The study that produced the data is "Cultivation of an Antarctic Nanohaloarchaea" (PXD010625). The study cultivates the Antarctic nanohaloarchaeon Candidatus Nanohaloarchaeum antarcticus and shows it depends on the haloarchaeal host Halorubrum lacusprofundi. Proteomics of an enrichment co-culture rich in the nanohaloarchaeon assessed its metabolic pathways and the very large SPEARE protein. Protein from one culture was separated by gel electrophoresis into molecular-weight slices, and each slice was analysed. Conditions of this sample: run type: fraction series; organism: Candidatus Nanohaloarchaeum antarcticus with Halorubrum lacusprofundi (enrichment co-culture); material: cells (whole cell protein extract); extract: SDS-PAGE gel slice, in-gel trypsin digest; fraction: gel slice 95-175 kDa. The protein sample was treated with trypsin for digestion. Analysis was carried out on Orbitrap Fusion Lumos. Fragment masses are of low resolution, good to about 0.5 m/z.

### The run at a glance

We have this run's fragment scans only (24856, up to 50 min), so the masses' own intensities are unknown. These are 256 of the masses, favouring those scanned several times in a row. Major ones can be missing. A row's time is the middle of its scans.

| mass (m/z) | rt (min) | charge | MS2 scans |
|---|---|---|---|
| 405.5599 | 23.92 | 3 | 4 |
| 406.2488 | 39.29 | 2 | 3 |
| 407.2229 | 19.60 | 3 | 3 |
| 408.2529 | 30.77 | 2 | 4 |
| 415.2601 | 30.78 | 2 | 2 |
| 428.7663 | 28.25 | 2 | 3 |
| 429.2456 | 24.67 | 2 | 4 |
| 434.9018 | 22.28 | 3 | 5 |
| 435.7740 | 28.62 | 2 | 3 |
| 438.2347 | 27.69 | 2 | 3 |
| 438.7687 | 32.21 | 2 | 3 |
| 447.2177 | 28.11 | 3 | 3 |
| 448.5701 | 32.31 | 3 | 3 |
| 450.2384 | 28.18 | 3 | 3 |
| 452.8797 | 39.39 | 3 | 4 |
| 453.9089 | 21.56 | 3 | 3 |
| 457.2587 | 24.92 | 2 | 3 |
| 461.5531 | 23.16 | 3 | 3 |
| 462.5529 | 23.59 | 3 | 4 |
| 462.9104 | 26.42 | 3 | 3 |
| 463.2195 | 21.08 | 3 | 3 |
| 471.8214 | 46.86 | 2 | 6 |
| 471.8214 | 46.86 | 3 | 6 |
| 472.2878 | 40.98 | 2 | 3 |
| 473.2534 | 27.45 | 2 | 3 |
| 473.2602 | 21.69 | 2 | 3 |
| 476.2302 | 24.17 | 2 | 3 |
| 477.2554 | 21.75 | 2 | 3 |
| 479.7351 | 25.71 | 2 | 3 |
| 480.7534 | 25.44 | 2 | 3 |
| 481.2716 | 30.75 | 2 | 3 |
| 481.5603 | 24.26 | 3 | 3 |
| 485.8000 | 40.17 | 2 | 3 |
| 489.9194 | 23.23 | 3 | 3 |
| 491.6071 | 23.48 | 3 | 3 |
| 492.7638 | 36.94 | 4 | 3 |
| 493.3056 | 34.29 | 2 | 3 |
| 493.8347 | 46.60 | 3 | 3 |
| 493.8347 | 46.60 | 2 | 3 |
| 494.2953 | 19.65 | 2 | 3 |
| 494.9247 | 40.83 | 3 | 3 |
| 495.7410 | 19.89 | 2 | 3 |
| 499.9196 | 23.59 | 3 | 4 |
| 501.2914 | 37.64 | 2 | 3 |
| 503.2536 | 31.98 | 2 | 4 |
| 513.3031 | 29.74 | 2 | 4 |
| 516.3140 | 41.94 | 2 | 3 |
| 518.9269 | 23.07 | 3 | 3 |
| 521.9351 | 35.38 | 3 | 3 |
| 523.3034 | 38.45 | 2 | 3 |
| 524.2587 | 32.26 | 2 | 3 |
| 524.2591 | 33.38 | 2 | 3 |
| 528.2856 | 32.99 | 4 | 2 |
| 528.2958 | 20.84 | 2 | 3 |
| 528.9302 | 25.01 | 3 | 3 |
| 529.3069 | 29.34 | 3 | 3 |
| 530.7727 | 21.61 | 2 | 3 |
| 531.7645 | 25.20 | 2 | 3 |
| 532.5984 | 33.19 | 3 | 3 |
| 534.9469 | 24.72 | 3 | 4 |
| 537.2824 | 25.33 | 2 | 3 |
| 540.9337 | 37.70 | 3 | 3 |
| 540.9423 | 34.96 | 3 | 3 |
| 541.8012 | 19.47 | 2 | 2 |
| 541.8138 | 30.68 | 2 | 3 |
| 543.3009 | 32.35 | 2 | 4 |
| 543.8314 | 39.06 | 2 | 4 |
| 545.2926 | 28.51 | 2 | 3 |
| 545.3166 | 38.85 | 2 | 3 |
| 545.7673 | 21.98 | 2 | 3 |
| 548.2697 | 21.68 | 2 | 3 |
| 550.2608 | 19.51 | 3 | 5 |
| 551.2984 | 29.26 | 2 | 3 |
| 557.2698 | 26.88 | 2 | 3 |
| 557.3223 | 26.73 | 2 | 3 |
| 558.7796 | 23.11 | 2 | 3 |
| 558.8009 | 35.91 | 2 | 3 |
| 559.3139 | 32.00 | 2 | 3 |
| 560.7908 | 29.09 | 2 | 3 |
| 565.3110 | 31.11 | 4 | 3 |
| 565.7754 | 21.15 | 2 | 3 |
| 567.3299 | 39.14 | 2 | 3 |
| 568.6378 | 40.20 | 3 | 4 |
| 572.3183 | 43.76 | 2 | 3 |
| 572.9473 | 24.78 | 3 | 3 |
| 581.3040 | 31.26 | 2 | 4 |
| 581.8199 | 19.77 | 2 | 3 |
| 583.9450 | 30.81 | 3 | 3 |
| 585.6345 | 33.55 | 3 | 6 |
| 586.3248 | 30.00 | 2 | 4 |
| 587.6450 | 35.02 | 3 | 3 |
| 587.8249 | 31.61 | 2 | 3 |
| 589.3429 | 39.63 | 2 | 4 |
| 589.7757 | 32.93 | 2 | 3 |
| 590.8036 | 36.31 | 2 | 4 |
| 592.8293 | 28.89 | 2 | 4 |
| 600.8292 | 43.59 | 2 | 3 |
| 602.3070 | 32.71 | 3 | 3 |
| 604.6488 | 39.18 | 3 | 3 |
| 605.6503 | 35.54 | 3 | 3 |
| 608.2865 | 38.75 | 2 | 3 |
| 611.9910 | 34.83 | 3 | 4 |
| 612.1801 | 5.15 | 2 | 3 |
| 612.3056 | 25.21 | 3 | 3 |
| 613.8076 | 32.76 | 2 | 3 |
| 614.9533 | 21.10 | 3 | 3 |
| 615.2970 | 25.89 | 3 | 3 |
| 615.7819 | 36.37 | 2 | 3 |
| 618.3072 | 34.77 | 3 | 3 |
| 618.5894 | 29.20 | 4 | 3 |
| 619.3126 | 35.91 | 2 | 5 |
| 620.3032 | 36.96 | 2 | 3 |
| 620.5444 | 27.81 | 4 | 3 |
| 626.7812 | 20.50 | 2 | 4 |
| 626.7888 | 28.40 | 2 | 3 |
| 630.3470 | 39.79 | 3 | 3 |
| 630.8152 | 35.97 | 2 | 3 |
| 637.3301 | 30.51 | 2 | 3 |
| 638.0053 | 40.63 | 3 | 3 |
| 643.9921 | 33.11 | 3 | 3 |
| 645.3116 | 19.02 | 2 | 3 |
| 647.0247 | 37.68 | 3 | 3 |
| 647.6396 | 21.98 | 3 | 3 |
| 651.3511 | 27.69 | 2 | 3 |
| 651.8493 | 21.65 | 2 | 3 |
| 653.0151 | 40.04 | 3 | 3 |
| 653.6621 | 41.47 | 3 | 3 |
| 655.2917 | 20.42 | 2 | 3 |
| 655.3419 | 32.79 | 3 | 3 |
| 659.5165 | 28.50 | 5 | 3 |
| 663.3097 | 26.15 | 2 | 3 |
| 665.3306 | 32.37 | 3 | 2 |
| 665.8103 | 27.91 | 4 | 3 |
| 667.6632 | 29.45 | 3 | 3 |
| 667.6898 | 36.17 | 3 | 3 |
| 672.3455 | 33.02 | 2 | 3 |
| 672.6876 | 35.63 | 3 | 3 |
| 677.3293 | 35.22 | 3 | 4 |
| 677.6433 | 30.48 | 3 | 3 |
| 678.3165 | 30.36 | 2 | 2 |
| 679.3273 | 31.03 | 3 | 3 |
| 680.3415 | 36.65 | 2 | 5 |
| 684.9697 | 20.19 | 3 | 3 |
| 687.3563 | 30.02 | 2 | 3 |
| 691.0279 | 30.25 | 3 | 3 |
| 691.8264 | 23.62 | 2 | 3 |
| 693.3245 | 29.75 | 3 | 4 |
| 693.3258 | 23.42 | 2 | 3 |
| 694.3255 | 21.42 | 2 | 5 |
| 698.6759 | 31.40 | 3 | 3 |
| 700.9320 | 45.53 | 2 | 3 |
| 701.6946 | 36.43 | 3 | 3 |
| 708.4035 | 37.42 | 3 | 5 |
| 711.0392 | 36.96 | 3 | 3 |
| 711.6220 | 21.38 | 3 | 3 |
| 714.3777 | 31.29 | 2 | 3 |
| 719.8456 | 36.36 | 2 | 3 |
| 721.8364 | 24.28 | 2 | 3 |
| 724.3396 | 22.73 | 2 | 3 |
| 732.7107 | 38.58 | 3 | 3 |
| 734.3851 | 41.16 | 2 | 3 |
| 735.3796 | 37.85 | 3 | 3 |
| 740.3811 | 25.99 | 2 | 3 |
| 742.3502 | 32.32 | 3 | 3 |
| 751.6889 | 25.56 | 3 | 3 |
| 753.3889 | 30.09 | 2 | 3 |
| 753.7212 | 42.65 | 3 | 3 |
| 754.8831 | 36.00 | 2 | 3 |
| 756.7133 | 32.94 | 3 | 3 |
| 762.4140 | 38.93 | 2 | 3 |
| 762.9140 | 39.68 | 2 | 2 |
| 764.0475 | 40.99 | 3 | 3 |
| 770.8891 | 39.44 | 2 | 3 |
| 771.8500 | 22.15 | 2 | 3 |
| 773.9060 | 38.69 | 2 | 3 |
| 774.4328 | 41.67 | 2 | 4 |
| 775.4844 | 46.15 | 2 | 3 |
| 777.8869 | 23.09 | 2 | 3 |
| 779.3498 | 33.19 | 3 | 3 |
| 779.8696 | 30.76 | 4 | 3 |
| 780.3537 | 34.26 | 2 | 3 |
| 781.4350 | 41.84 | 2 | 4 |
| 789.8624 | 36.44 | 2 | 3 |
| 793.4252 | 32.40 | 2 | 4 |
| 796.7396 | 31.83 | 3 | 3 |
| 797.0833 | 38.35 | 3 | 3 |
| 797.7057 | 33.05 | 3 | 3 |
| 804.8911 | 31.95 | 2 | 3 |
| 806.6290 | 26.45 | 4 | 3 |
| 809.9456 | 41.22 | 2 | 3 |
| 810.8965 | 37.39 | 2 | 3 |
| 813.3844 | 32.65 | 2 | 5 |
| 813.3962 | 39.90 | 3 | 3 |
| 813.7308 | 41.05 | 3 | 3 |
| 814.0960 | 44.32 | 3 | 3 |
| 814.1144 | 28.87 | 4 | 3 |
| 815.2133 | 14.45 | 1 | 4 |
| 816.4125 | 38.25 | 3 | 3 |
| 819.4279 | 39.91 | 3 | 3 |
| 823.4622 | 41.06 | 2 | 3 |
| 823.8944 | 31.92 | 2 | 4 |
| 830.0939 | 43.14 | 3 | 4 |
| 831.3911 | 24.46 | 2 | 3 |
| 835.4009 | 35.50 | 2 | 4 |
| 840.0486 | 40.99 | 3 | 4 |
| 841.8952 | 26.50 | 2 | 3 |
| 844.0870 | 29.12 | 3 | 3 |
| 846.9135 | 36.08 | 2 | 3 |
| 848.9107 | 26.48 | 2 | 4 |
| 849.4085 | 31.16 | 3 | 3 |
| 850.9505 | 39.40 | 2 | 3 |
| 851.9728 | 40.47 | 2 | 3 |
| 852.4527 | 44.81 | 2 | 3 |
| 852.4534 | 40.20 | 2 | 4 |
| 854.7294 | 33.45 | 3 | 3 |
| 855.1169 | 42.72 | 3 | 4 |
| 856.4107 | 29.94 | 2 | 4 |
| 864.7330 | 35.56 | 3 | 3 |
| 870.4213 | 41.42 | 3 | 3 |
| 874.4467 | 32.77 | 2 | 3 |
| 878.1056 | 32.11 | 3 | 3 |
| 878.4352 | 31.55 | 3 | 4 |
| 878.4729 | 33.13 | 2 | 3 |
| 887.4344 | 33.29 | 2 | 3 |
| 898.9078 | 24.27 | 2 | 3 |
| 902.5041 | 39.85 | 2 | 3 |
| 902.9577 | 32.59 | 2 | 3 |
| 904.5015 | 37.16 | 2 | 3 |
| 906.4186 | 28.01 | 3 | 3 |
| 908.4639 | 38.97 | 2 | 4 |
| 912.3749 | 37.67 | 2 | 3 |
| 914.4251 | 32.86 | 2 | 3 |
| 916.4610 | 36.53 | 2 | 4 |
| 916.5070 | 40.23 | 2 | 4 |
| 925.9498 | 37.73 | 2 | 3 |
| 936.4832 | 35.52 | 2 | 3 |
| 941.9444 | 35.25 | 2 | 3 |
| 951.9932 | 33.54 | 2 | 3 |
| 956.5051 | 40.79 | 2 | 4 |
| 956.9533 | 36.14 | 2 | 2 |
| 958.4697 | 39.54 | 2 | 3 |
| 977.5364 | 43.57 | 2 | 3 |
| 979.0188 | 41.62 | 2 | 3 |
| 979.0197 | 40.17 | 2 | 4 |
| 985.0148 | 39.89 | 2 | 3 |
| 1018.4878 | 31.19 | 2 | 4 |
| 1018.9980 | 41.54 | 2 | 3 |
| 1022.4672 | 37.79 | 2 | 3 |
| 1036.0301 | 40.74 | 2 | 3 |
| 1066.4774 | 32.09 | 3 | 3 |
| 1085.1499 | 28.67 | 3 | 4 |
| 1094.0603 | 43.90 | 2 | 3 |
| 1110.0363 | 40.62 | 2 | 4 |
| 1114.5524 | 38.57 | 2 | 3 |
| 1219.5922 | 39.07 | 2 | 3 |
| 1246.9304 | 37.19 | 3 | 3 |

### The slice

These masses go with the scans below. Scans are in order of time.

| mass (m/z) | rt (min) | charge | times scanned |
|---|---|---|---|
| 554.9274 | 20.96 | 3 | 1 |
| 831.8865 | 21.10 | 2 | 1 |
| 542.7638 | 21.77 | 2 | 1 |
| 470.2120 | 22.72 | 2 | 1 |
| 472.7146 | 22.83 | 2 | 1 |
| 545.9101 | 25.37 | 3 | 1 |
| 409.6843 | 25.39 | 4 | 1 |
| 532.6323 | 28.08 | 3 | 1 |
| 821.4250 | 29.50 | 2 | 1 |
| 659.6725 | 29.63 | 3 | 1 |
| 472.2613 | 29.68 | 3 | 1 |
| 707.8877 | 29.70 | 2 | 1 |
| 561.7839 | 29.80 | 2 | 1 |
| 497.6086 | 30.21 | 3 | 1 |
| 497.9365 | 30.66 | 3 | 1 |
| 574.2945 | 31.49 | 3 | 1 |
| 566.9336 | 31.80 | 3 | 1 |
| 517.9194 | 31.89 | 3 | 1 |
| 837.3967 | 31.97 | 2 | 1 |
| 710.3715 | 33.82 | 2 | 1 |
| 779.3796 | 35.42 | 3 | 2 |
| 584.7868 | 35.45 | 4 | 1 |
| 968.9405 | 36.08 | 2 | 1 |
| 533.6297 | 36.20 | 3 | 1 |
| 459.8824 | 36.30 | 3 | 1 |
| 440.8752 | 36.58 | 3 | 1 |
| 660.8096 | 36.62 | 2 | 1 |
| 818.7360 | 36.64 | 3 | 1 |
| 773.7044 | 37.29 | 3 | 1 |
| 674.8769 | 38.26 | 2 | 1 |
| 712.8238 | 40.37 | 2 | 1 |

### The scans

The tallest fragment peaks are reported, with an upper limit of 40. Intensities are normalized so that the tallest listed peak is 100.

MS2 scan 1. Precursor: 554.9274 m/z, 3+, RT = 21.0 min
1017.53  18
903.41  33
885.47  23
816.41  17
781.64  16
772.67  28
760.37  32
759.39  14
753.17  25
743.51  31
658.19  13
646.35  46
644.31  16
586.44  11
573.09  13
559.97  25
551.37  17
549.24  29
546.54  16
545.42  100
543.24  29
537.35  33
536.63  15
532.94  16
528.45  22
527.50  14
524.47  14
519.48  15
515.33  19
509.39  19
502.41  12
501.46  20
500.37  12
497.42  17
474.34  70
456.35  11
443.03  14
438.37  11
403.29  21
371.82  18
Peak labels: 403.29: y3, 474.34: y4, 545.42: y5, 646.35: y6, 760.37: y7, 753.17: y16++, 781.64: y17++, 644.31: b8, 759.39: b9, 816.41: b10, 903.41: b11, 1017.53: b12, 509.39: b12++, 559.97: b13++, 456.35: y4-H2O, 885.47: b11-H2O, 500.37: b12-H2O++, 586.44: b14-H2O++, 549.24: precursor-H2O+++, 546.54: y5 M+1
Assignment: TGGGKN[+0.9840]GADGSNTAALDR, 85%

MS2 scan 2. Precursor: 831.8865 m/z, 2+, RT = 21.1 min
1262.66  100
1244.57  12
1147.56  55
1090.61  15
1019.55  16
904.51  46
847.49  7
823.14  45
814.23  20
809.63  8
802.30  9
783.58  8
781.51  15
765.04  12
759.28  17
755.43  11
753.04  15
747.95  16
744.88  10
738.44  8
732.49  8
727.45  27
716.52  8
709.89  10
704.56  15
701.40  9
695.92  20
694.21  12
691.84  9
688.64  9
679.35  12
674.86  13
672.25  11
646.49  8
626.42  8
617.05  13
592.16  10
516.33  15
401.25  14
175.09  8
The same neutral mass as scan 1, at another charge and at about the same time. The peaks in common include scan 1's b9, y6, y16++ and y17++.
Peak labels: 175.09: y1, 646.49: y6, 847.49: y8, 904.51: y9, 1019.55: y10, 1090.61: y11, 1147.56: y12, 1262.66: y13, 695.92: y14++, 753.04: y16++, 781.51: y17++, 401.25: b5, 516.33: b6, 759.28: b9, 744.88: b17++, 1244.57: y13-H2O, 626.42: b8-H2O, 823.14: precursor-H2O++
Assignment: TGGGKN[+0.9840]GADGSNTAALDR, 99%

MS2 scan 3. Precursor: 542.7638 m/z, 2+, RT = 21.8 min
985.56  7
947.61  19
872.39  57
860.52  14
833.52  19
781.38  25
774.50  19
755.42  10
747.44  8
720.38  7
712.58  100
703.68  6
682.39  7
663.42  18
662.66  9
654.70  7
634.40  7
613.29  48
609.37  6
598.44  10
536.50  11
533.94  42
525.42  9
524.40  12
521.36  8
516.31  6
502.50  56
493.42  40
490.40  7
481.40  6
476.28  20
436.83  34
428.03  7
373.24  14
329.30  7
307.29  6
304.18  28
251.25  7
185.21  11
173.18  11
Peak labels: 304.18: y2, 476.28: y4, 613.29: y5, 307.29: y5++, 712.58: y6, 872.39: y7, 436.83: y7++, 985.56: y8, 493.42: y8++, 373.24: b3, 609.37: b5, 781.38: b7, 185.21: a2, 533.94: precursor-H2O++
Assignment: VLC[+57.0215]VHGDER, 99%

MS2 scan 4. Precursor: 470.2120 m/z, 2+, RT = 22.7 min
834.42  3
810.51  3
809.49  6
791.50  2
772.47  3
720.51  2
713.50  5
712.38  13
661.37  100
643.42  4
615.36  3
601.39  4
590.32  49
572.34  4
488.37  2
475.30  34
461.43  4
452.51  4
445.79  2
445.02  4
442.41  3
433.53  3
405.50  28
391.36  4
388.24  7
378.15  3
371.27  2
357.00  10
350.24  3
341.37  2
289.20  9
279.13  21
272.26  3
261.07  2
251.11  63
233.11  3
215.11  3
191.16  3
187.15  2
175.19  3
Peak labels: 175.19: y1, 289.20: y3, 388.24: y4, 475.30: y5, 590.32: y6, 661.37: y7, 279.13: b2, 350.24: b3, 215.11: y2-NH3, 272.26: y3-NH3, 371.27: y4-NH3, 572.34: y6-H2O, 643.42: y7-H2O, 261.07: b2-H2O, 251.11: a2
Assignment: DYADSVGGR, 99%

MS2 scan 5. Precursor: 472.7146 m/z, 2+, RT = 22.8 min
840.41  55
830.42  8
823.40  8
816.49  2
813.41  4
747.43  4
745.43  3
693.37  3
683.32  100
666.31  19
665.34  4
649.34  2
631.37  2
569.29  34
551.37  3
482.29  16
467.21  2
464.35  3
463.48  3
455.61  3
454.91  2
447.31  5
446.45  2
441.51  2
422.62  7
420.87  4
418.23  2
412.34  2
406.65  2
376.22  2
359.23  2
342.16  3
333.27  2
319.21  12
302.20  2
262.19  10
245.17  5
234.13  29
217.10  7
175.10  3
Peak labels: 175.10: y1, 319.21: y3, 482.29: y4, 569.29: y5, 683.32: y6, 342.16: y6++, 830.42: y7, 376.22: b3, 302.20: y3-NH3, 551.37: y5-H2O, 813.41: y7-NH3, 359.23: b3-NH3, 234.13: a2, 262.19: y2 or b2, 666.31: b6-NH3 or y6-NH3
Assignment: NFNSYGSR, 99%

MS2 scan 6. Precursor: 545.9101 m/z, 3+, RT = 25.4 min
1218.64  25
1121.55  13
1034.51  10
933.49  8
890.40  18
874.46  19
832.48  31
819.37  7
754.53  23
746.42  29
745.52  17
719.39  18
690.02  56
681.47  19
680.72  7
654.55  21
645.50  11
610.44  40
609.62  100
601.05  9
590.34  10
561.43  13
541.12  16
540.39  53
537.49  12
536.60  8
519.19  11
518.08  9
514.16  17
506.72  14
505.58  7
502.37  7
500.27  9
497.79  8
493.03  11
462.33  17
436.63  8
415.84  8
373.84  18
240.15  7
Peak labels: 462.33: y3, 746.42: y5, 373.84: y5++, 874.46: y7, 1034.51: y8, 518.08: y8++, 1121.55: y9, 561.43: y9++, 1218.64: y10, 609.62: y10++, 690.02: y11++, 754.53: y12++, 819.37: b7, 890.40: b8, 514.16: b9++, 601.05: y10-H2O++, 745.52: y12-H2O++, 240.15: b2-H2O, 436.63: b8-H2O++
Assignment: KEC[+57.0215]PSC[+57.0215]GAHFWTR, 99%

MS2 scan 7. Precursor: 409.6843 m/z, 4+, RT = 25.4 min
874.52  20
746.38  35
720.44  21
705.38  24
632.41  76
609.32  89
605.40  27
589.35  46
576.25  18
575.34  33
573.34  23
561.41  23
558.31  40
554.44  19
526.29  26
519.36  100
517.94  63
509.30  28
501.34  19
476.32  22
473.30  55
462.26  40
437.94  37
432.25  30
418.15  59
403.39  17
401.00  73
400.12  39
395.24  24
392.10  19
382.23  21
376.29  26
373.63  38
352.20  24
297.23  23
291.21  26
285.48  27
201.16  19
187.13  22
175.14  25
The same neutral mass as scan 6, in a different charge state and at about the same time. Recurring here: that scan's y3, y5, y7, y8++ and y9++.
Peak labels: 175.14: y1, 462.26: y3, 609.32: y4, 746.38: y5, 874.52: y7, 437.94: y7++, 517.94: y8++, 561.41: y9++, 418.15: b3, 400.12: b3-H2O
Assignment: KEC[+57.0215]PSC[+57.0215]GAHFWTR, 99%

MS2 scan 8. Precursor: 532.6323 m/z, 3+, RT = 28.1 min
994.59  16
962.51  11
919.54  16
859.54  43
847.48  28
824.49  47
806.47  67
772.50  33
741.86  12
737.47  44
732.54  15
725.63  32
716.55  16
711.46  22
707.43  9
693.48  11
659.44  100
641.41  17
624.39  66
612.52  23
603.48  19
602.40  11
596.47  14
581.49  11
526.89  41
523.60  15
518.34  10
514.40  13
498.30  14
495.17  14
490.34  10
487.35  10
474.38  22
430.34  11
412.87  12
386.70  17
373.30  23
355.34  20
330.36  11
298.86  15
Peak labels: 373.30: y3, 474.38: y4, 602.40: y5, 659.44: y6, 330.36: y6++, 772.50: y7, 386.70: y7++, 859.54: y8, 430.34: y8++, 741.86: y13++, 495.17: y13+++, 624.39: b5, 737.47: b6, 824.49: b7, 412.87: b7++, 994.59: b9, 612.52: b11++, 725.63: b13++, 641.41: y6-H2O, 806.47: b7-H2O, 919.54: b8-H2O, 603.48: b11-H2O++, 716.55: b13-H2O++, 526.89: precursor-H2O+++
Assignment: IE[+14.0157]HMVLSLGKTPEK, 85%

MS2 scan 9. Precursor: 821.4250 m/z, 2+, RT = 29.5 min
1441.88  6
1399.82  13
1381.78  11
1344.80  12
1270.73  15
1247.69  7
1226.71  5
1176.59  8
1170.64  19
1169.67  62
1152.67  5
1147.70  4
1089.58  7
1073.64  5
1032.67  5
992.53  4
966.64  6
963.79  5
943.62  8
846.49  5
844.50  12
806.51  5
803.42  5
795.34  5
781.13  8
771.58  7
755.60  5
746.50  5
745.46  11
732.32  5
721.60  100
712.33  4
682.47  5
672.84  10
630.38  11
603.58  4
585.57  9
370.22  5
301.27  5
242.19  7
Peak labels: 603.58: y5, 846.49: y8, 1032.67: y10, 1089.58: y11, 1176.59: y12, 1247.69: y13, 1344.80: y14, 672.84: y14++, 1441.88: y15, 721.60: y15++, 1152.67: b13, 585.57: y5-H2O
Assignment: SIPPASGGEVSGLSVER, 98%

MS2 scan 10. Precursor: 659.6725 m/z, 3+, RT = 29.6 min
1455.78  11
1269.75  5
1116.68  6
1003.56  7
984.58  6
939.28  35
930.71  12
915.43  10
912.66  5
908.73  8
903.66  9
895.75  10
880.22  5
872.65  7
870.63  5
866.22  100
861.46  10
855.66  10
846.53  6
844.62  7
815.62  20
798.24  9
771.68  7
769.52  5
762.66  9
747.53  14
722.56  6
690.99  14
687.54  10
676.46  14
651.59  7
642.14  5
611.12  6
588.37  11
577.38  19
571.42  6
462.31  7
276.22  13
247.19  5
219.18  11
Peak labels: 276.22: y2, 462.31: y4, 577.38: y5, 676.46: y6, 747.53: y7, 861.46: y8, 722.56: y13++, 815.62: y15++, 866.22: y16++, 939.28: y17++, 247.19: b2, 1003.56: b9, 1116.68: b10, 651.59: b12++, 1269.75: y12-H2O, 930.71: y17-H2O++, 769.52: b7-H2O, 219.18: a2
Assignment: VFTSVRPESLNAVDADTR, 99%

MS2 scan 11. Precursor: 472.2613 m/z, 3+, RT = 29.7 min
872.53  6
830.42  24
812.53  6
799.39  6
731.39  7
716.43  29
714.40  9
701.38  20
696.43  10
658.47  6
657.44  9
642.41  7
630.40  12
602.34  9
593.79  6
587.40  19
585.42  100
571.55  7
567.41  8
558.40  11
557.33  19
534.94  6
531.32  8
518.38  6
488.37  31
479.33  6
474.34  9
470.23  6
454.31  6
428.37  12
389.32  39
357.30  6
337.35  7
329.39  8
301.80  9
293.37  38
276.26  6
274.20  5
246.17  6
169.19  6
Peak labels: 276.26: y2, 389.32: y3, 488.37: y4, 585.42: y5, 293.37: y5++, 714.40: y6, 571.55: y10++, 274.20: b2, 531.32: b4, 630.40: b5, 701.38: b6, 830.42: b7, 567.41: y5-H2O, 696.43: y6-H2O, 812.53: b7-H2O, 246.17: a2, 602.34: a5
Assignment: SWKEVAEPVLTR, 99%

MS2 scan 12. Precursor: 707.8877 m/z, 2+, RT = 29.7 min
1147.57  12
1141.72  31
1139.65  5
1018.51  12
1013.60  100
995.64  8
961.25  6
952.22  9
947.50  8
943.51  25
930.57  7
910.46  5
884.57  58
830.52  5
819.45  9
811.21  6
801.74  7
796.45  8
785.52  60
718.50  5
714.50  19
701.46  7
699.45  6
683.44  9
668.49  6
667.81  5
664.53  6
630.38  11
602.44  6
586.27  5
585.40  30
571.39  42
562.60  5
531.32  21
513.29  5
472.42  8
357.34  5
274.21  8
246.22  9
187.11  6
Same neutral mass as scan 11, at another charge and at about the same time. The peaks in common include scan 11's b2, b4, b5, b6, b7, y5, y6 and y10++.
Peak labels: 585.40: y5, 714.50: y6, 785.52: y7, 884.57: y8, 1013.60: y9, 1141.72: y10, 571.39: y10++, 664.53: y11++, 274.21: b2, 531.32: b4, 630.38: b5, 701.46: b6, 830.52: b7, 1139.65: b10, 995.64: y9-H2O, 513.29: b4-H2O, 683.44: b6-H2O, 910.46: b8-NH3, 246.22: a2, 602.44: a5, 586.27: y5 M+1
Assignment: SWKEVAEPVLTR, 99%

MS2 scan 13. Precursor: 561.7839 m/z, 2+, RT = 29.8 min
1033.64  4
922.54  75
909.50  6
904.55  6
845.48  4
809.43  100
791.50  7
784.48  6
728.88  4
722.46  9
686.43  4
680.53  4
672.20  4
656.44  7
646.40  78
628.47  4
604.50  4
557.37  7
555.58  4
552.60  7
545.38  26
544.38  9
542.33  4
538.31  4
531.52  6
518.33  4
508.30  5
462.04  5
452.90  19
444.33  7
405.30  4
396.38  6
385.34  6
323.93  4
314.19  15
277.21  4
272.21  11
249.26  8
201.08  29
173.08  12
Peak labels: 272.21: y2, 385.34: y3, 545.38: y4, 646.40: y5, 323.93: y5++, 809.43: y6, 405.30: y6++, 922.54: y7, 201.08: b2, 314.19: b3, 628.47: y5-H2O, 791.50: y6-H2O, 904.55: y7-H2O, 452.90: y7-H2O++, 1033.64: y8-H2O, 173.08: a2
Assignment: AELYTC[+57.0215]IPR, 99%

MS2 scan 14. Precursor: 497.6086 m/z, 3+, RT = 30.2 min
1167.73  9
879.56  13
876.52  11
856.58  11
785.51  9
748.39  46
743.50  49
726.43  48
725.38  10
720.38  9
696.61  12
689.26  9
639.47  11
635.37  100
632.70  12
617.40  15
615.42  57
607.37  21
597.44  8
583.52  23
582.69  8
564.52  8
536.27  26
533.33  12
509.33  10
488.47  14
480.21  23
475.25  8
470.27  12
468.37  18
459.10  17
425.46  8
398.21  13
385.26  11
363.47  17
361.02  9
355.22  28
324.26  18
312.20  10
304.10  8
Peak labels: 355.22: y3, 468.37: y4, 615.42: y5, 743.50: y6, 856.58: y7, 1167.73: y10, 696.61: y12++, 324.26: b3, 536.27: b5, 635.37: b6, 748.39: b7, 876.52: b8, 425.46: b11+++, 597.44: y5-H2O, 726.43: y6-NH3, 617.40: b6-H2O
Assignment: VSHPDVIQFLHAK, 50% / VSHPDVIQFIHAK, 50%
The I/L forms fit the peaks equally well.

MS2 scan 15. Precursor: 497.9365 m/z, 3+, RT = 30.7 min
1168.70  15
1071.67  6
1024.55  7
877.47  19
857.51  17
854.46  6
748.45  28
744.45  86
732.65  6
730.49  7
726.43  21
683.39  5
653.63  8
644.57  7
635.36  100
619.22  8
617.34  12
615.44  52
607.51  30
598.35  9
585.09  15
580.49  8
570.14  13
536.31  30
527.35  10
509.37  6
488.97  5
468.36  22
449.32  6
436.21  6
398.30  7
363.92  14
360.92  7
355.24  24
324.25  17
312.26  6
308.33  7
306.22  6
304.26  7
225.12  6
Peak labels: 355.24: y3, 468.36: y4, 615.44: y5, 308.33: y5++, 744.45: y6, 857.51: y7, 1071.67: y9, 1168.70: y10, 585.09: y10++, 653.63: y11++, 436.21: y11+++, 324.25: b3, 635.36: b6, 748.45: b7, 877.47: b8, 1024.55: b9, 449.32: b12+++, 598.35: y5-NH3, 527.35: y9-H2O++, 644.57: y11-H2O++, 306.22: b3-H2O, 617.34: b6-H2O, 730.49: b7-H2O, 536.31: b5 or y9++
Assignment: VSHPDVIQ[+0.9840]FLHAK, 50% / VSHPDVIQ[+0.9840]FIHAK, 50%
The I/L forms fit the peaks equally well.

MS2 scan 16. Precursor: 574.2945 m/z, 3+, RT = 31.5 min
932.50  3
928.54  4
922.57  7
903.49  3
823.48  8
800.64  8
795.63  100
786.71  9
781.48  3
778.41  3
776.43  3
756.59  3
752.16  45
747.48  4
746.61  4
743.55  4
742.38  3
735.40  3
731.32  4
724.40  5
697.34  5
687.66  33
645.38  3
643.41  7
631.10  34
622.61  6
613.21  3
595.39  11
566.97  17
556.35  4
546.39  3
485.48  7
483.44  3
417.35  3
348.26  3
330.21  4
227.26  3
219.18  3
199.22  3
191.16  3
Peak labels: 417.35: y3, 546.39: y4, 643.41: y5, 756.59: y6, 485.48: y8++, 566.97: y9++, 631.10: y10++, 687.66: y11++, 752.16: y12++, 795.63: y13++, 219.18: b2, 348.26: b3, 483.44: b8++, 786.71: y13-H2O++, 330.21: b3-H2O, 735.40: b6-NH3, 191.16: a2
Assignment: MSEIQYGRIPELER, 99%

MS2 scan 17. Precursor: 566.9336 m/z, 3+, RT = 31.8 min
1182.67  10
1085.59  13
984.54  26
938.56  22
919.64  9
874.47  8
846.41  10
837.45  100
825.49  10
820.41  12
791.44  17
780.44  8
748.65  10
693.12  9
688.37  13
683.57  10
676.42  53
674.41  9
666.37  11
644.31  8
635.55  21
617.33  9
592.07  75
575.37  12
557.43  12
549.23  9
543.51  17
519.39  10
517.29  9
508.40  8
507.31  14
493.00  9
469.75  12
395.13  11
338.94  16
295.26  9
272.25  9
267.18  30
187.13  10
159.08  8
Peak labels: 272.25: y2, 676.42: y6, 338.94: y6++, 791.44: y7, 938.56: y8, 469.75: y8++, 1085.59: y9, 543.51: y9++, 1182.67: y10, 592.07: y10++, 395.13: y10+++, 635.55: y11++, 187.13: b2, 517.29: b5, 683.57: y12-H2O++, 159.08: a2
Assignment: ADENSPFFDPAHVPR, 99%

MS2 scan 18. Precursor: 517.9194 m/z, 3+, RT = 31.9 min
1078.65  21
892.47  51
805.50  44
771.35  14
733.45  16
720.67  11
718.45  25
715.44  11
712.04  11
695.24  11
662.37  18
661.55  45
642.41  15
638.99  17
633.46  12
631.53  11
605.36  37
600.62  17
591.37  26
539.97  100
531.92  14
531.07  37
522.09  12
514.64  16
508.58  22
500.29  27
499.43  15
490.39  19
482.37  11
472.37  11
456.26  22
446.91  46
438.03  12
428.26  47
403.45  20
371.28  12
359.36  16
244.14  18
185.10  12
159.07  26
Peak labels: 605.36: y5, 718.45: y6, 805.50: y7, 403.45: y7++, 892.47: y8, 446.91: y8++, 1078.65: y9, 539.97: y9++, 661.55: y11++, 712.04: y12++, 244.14: y2-H2O, 456.26: b4-H2O, 159.07: Imm-W
Assignment: ETGWWSSITNKDK, 99%

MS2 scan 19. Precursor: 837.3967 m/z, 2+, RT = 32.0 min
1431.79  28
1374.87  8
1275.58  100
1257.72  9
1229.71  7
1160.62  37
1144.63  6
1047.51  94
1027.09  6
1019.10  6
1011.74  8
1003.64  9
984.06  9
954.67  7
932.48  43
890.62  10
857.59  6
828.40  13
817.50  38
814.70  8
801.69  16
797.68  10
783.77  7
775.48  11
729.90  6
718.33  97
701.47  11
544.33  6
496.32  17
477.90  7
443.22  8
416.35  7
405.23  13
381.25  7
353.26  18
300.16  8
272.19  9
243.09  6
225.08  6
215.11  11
Peak labels: 405.23: y3, 718.33: y6, 817.50: y7, 932.48: y8, 1047.51: y9, 1160.62: y10, 1275.58: y11, 1374.87: y12, 1431.79: y13, 243.09: b2, 300.16: b3, 857.59: b8, 225.08: b2-H2O, 381.25: b4-H2O, 496.32: b5-H2O, 215.11: a2, 272.19: a3, 828.40: precursor-H2O++
Assignment: ELGVDIDDVPTDETR, 99%

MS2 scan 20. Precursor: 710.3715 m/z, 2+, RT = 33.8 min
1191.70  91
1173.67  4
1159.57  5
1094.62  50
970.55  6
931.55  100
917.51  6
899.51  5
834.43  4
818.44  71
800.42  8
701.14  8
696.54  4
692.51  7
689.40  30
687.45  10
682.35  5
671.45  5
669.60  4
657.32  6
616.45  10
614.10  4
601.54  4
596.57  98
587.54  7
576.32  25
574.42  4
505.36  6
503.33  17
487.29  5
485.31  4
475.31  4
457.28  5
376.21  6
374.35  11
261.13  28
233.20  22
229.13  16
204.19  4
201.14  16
Peak labels: 204.19: y2, 376.21: y4, 505.36: y5, 576.32: y6, 689.40: y7, 818.44: y8, 931.55: y9, 1094.62: y10, 1191.70: y11, 596.57: y11++, 229.13: b2, 487.29: y5-H2O, 671.45: y7-H2O, 800.42: y8-H2O, 457.28: y9-H2O++, 1173.67: y11-H2O, 201.14: a2, 574.42: a5
Assignment: VEPYIEIAETAGK, 99%

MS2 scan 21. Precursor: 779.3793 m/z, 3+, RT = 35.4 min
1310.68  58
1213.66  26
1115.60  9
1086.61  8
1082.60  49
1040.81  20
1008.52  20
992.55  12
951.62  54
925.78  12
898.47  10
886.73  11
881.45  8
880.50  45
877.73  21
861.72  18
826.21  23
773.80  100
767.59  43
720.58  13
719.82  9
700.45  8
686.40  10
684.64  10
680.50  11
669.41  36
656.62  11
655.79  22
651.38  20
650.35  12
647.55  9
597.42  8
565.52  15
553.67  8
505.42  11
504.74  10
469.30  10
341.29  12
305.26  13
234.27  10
Peak labels: 234.27: y2, 305.26: y3, 565.52: y5, 680.50: y6, 767.59: y7, 880.50: y8, 951.62: y9, 1082.60: y10, 1213.66: y11, 1310.68: y12, 826.21: y15++, 861.72: y16++, 925.78: y17++, 1040.81: y19++, 686.40: b6, 898.47: b8, 886.73: b16++, 469.30: b4-H2O, 597.42: b5-H2O, 669.41: b6-NH3, 1008.52: b9-H2O, 1086.61: b20-H2O++, 655.79: y12++ or y18+++, 719.82: y13++ or b13-H2O++, 773.80: precursor-H2O+++
Assignment: QQDDKAPDKPMMALSDFIASK, 99%

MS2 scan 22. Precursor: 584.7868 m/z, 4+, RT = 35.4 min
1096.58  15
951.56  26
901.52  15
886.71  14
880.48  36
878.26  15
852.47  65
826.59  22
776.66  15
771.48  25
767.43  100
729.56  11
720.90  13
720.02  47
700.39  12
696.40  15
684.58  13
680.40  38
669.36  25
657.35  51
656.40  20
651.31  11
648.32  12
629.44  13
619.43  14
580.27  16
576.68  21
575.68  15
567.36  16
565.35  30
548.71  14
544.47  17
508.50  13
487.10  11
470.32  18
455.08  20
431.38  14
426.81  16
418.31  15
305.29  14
The same neutral mass as scan 21, at another charge and at about the same time. The peaks in common include that scan's b16++, y3, y5, y6, y7, y8 and y9.
Peak labels: 305.29: y3, 418.31: y4, 565.35: y5, 680.40: y6, 767.43: y7, 880.48: y8, 951.56: y9, 720.02: y13++, 487.10: b4, 886.71: b16++, 852.47: y16-H2O++, 669.36: b6-NH3, 684.58: b12-H2O++, 580.27: precursor-H2O++++
Assignment: QQDDKAPDKPMMALSDFIASK, 90%

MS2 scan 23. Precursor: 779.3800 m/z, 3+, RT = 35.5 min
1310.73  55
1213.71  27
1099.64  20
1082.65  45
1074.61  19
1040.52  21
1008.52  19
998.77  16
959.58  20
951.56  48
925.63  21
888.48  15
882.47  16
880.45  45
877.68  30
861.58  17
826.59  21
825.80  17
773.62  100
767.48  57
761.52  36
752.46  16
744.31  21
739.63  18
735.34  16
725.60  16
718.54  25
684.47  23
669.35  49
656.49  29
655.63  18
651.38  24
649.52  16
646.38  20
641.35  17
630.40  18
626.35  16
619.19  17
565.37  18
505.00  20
The same neutral mass as scan 22, in a different charge state and at about the same time. The peaks in common include that scan's y5, y7, y8 and y9.
Peak labels: 565.37: y5, 767.48: y7, 880.45: y8, 951.56: y9, 1082.65: y10, 1213.71: y11, 1310.73: y12, 861.58: y16++, 925.63: y17++, 1040.52: y19++, 669.35: b6-NH3, 1008.52: b9-H2O, 684.47: b12-H2O++, 877.68: b16-H2O++, 773.62: precursor-H2O+++
Assignment: QQDDKAPDKPMMALSDFIASK, 99%

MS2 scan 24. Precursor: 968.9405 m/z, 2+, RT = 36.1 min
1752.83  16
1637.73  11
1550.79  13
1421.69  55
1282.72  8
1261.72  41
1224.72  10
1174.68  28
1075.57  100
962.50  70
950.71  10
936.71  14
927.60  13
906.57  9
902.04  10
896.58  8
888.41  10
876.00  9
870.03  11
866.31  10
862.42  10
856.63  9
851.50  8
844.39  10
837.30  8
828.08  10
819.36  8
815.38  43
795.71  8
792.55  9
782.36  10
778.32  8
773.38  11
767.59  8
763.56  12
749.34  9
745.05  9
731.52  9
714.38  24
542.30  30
Peak labels: 542.30: y4, 714.38: y6, 815.38: y7, 962.50: y8, 1075.57: y9, 1174.68: y10, 1261.72: y11, 1421.69: y12, 1550.79: y13, 1637.73: y14, 819.36: y14++, 1752.83: y15, 862.42: b8, 844.39: b8-H2O
Assignment: IADSEC[+57.0215]SVLFTGDGFYR, 99%

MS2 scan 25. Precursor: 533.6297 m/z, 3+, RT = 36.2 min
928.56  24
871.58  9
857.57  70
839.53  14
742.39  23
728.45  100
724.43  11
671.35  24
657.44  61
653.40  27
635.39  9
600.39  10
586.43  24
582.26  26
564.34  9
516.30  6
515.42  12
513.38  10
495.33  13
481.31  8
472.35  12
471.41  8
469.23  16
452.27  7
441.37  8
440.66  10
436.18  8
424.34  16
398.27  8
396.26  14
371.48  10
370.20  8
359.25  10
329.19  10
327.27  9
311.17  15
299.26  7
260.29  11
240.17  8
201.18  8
Peak labels: 260.29: y2, 359.25: y3, 472.35: y4, 586.43: y5, 657.44: y6, 728.45: y7, 857.57: y8, 928.56: y9, 329.19: b3, 513.38: b5, 600.39: b6, 671.35: b7, 742.39: b8, 871.58: b9, 436.18: b9++, 564.34: b12++, 839.53: y8-H2O, 240.17: b2-H2O, 311.17: b3-H2O, 495.33: b5-H2O, 582.26: b6-H2O, 653.40: b7-H2O
Assignment: EQAIASAAEAANLVLK, 99%

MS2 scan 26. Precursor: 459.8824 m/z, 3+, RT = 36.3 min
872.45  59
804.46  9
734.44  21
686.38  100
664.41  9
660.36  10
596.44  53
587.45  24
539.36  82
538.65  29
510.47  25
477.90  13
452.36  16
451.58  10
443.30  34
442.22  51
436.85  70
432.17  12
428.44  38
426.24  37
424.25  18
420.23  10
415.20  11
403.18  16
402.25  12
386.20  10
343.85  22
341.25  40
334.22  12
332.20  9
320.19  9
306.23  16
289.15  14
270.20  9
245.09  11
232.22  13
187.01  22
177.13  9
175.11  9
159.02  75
Peak labels: 175.11: y1, 232.22: y2, 426.24: y3, 539.36: y4, 270.20: y4++, 686.38: y5, 343.85: y5++, 872.45: y6, 436.85: y6++, 510.47: y7++, 538.65: y8++, 596.44: y9++, 187.01: b2, 420.23: b7++, 587.45: y9-H2O++, 159.02: Imm-W
Assignment: DADGFWFLH[+57.0215]GR, 70%

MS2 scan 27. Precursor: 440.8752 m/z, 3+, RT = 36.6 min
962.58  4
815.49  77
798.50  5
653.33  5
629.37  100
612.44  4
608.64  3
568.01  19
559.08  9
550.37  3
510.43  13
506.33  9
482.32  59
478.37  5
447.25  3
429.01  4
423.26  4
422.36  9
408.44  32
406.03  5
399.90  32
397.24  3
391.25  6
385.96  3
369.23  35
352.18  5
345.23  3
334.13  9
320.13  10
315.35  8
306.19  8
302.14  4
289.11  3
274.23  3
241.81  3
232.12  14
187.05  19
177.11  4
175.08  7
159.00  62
Peak labels: 175.08: y1, 232.12: y2, 369.23: y3, 482.32: y4, 241.81: y4++, 629.37: y5, 315.35: y5++, 815.49: y6, 408.44: y6++, 962.58: y7, 510.43: y8++, 568.01: y9++, 187.05: b2, 302.14: b3, 506.33: b5, 352.18: y3-NH3, 612.44: y5-NH3, 306.19: y5-H2O++, 798.50: y6-NH3, 559.08: y9-H2O++, 274.23: a3
Assignment: DADGFWFLHGR, 99%

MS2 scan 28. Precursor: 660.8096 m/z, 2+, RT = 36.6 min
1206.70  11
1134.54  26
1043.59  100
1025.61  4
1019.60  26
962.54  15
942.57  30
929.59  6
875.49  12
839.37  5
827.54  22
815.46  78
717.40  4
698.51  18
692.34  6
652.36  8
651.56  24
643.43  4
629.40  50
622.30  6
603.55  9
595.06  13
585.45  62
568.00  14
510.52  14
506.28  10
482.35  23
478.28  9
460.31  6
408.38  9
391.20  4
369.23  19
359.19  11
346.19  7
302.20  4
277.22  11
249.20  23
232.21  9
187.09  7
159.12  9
The same neutral mass as scan 27, at another charge and at about the same time. The peaks in common include that scan's y3, y4, y5, y6, y6++, y7, y8++ and y9++.
Peak labels: 232.21: y2, 369.23: y3, 482.35: y4, 629.40: y5, 815.46: y6, 408.38: y6++, 962.54: y7, 1019.60: y8, 510.52: y8++, 1134.54: y9, 568.00: y9++, 603.55: y10++, 187.09: b2, 302.20: b3, 359.19: b4, 506.28: b5, 692.34: b6, 839.37: b7, 478.28: a5
Assignment: DADGFWFLHGR, 99%

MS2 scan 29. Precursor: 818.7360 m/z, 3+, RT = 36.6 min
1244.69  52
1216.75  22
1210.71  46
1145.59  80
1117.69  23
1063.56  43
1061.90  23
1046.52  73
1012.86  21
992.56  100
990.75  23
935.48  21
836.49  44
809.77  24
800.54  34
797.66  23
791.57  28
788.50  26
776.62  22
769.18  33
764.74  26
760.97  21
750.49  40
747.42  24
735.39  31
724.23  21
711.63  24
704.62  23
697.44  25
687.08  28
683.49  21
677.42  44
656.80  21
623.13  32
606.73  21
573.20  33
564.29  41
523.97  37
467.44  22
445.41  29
Peak labels: 564.29: y6, 677.42: y7, 935.48: y9, 992.56: y10, 1063.56: y11, 1210.71: y12, 1117.69: y21++, 735.39: b5, 836.49: b6, 467.44: b7++, 1046.52: b8, 523.97: b8++, 1145.59: b9, 573.20: b9++, 1244.69: b10, 623.13: b10++, 788.50: y8-H2O
Assignment: [+57.0215]-YRENDTPLVVFAGEELGTGSSR, 40% / YREND[+57.0215]TPLVVFAGEELGTGSSR, 20% / YRE[+57.0215]NDTPLVVFAGEELGTGSSR, 15%
The site of the modification is ambiguous.

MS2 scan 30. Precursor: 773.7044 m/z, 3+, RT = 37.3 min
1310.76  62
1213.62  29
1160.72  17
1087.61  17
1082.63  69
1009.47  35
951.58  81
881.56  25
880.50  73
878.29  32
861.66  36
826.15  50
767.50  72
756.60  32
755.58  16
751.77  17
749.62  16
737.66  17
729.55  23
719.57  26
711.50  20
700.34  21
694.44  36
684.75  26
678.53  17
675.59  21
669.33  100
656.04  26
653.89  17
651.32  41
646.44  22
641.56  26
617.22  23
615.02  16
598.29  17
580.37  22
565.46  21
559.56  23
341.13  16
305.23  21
Against scan 21, this peptide measures about 17.02 Da lighter. Recurring here: that scan's y7, y8, y9, y10, y11, y12, y15++ and y16++. Moved by the same mass, divided by the ion's charge: that scan's b6 to 669.33, b16++ to 878.29.
Peak labels: 305.23: y3, 565.46: y5, 767.50: y7, 880.50: y8, 951.58: y9, 1082.63: y10, 1213.62: y11, 1310.76: y12, 826.15: y15++, 861.66: y16++, 694.44: y19+++, 598.29: b5, 669.33: b6, 1009.47: b9, 684.75: b12++, 878.29: b16++, 651.32: b6-H2O, 656.04: y12++ or y18+++, 881.56: y8 M+1
Assignment: [-17.0265]-QQDDKAPDKPMMALSDFIASK, 99%

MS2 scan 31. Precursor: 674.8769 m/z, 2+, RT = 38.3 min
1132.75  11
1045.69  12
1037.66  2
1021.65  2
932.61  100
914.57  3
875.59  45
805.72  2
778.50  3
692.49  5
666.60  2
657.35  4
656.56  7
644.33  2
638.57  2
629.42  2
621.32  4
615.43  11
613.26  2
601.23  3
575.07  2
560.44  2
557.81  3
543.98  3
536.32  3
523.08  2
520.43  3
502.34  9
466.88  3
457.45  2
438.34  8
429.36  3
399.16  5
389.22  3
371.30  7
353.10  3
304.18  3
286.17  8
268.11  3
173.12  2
Peak labels: 502.34: y4, 615.43: y5, 778.50: y6, 875.59: y7, 438.34: y7++, 932.61: y8, 466.88: y8++, 1045.69: y9, 1132.75: y10, 304.18: b3, 914.57: y8-H2O, 286.17: b3-H2O, 399.16: b4-H2O, 389.22: a4
Assignment: ESSIGPYLTLLR, 99%

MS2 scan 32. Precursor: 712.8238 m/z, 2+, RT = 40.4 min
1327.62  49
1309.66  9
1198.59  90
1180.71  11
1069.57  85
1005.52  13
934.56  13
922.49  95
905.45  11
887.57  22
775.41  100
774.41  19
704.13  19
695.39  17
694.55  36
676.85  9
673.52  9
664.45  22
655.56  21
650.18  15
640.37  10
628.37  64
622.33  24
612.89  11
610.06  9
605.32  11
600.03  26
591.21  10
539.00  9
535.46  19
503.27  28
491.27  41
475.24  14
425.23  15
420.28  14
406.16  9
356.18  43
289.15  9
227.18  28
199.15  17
Peak labels: 289.15: y3, 420.28: y4, 491.27: y5, 628.37: y6, 775.41: y7, 922.49: y8, 1069.57: y9, 535.46: y9++, 1198.59: y10, 600.03: y10++, 1327.62: y11, 664.45: y11++, 227.18: b2, 356.18: b3, 503.27: b4, 650.18: b5, 934.56: b7, 1005.52: b8, 905.45: y8-NH3, 1309.66: y11-H2O, 655.56: y11-H2O++, 199.15: a2, 475.24: a4, 622.33: a5, 704.13: precursor-H2O++
Assignment: PEEFFFHAMGGR, 99%

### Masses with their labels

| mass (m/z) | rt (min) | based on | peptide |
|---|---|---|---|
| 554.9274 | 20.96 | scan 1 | TGGGKN[+0.9840]GADGSNTAALDR |
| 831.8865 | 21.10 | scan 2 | TGGGKN[+0.9840]GADGSNTAALDR |
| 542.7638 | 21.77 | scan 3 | VLC[+57.0215]VHGDER |
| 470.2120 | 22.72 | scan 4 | DYADSVGGR |
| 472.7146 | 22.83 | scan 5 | NFNSYGSR |
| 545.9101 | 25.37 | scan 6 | KEC[+57.0215]PSC[+57.0215]GAHFWTR |
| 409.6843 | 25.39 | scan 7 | KEC[+57.0215]PSC[+57.0215]GAHFWTR |
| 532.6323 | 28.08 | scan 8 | IE[+14.0157]HMVLSLGKTPEK |
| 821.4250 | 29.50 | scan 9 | SIPPASGGEVSGLSVER |
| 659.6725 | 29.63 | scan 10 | VFTSVRPESLNAVDADTR |
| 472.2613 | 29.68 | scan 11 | SWKEVAEPVLTR |
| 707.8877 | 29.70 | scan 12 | SWKEVAEPVLTR |
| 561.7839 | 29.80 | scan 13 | AELYTC[+57.0215]IPR |
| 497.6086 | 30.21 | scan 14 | VSHPDVIQFLHAK (I or L uncertain) |
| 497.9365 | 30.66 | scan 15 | VSHPDVIQ[+0.9840]FLHAK (I or L uncertain) |
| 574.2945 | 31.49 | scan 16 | MSEIQYGRIPELER |
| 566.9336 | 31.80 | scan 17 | ADENSPFFDPAHVPR |
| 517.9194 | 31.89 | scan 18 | ETGWWSSITNKDK |
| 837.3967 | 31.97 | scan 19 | ELGVDIDDVPTDETR |
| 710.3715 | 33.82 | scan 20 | VEPYIEIAETAGK |
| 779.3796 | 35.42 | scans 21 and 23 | QQDDKAPDKPMMALSDFIASK |
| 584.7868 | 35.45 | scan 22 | QQDDKAPDKPMMALSDFIASK |
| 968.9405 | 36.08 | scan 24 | IADSEC[+57.0215]SVLFTGDGFYR |
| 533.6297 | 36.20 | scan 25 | EQAIASAAEAANLVLK |
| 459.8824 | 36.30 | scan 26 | DADGFWFLH[+57.0215]GR (uncertain) |
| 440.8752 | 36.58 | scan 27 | DADGFWFLHGR |
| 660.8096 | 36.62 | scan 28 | DADGFWFLHGR |
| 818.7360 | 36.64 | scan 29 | [+57.0215]-YRENDTPLVVFAGEELGTGSSR (only a guess) |
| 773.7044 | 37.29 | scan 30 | [-17.0265]-QQDDKAPDKPMMALSDFIASK |
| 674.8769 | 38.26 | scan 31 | ESSIGPYLTLLR |
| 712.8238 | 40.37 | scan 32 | PEEFFFHAMGGR |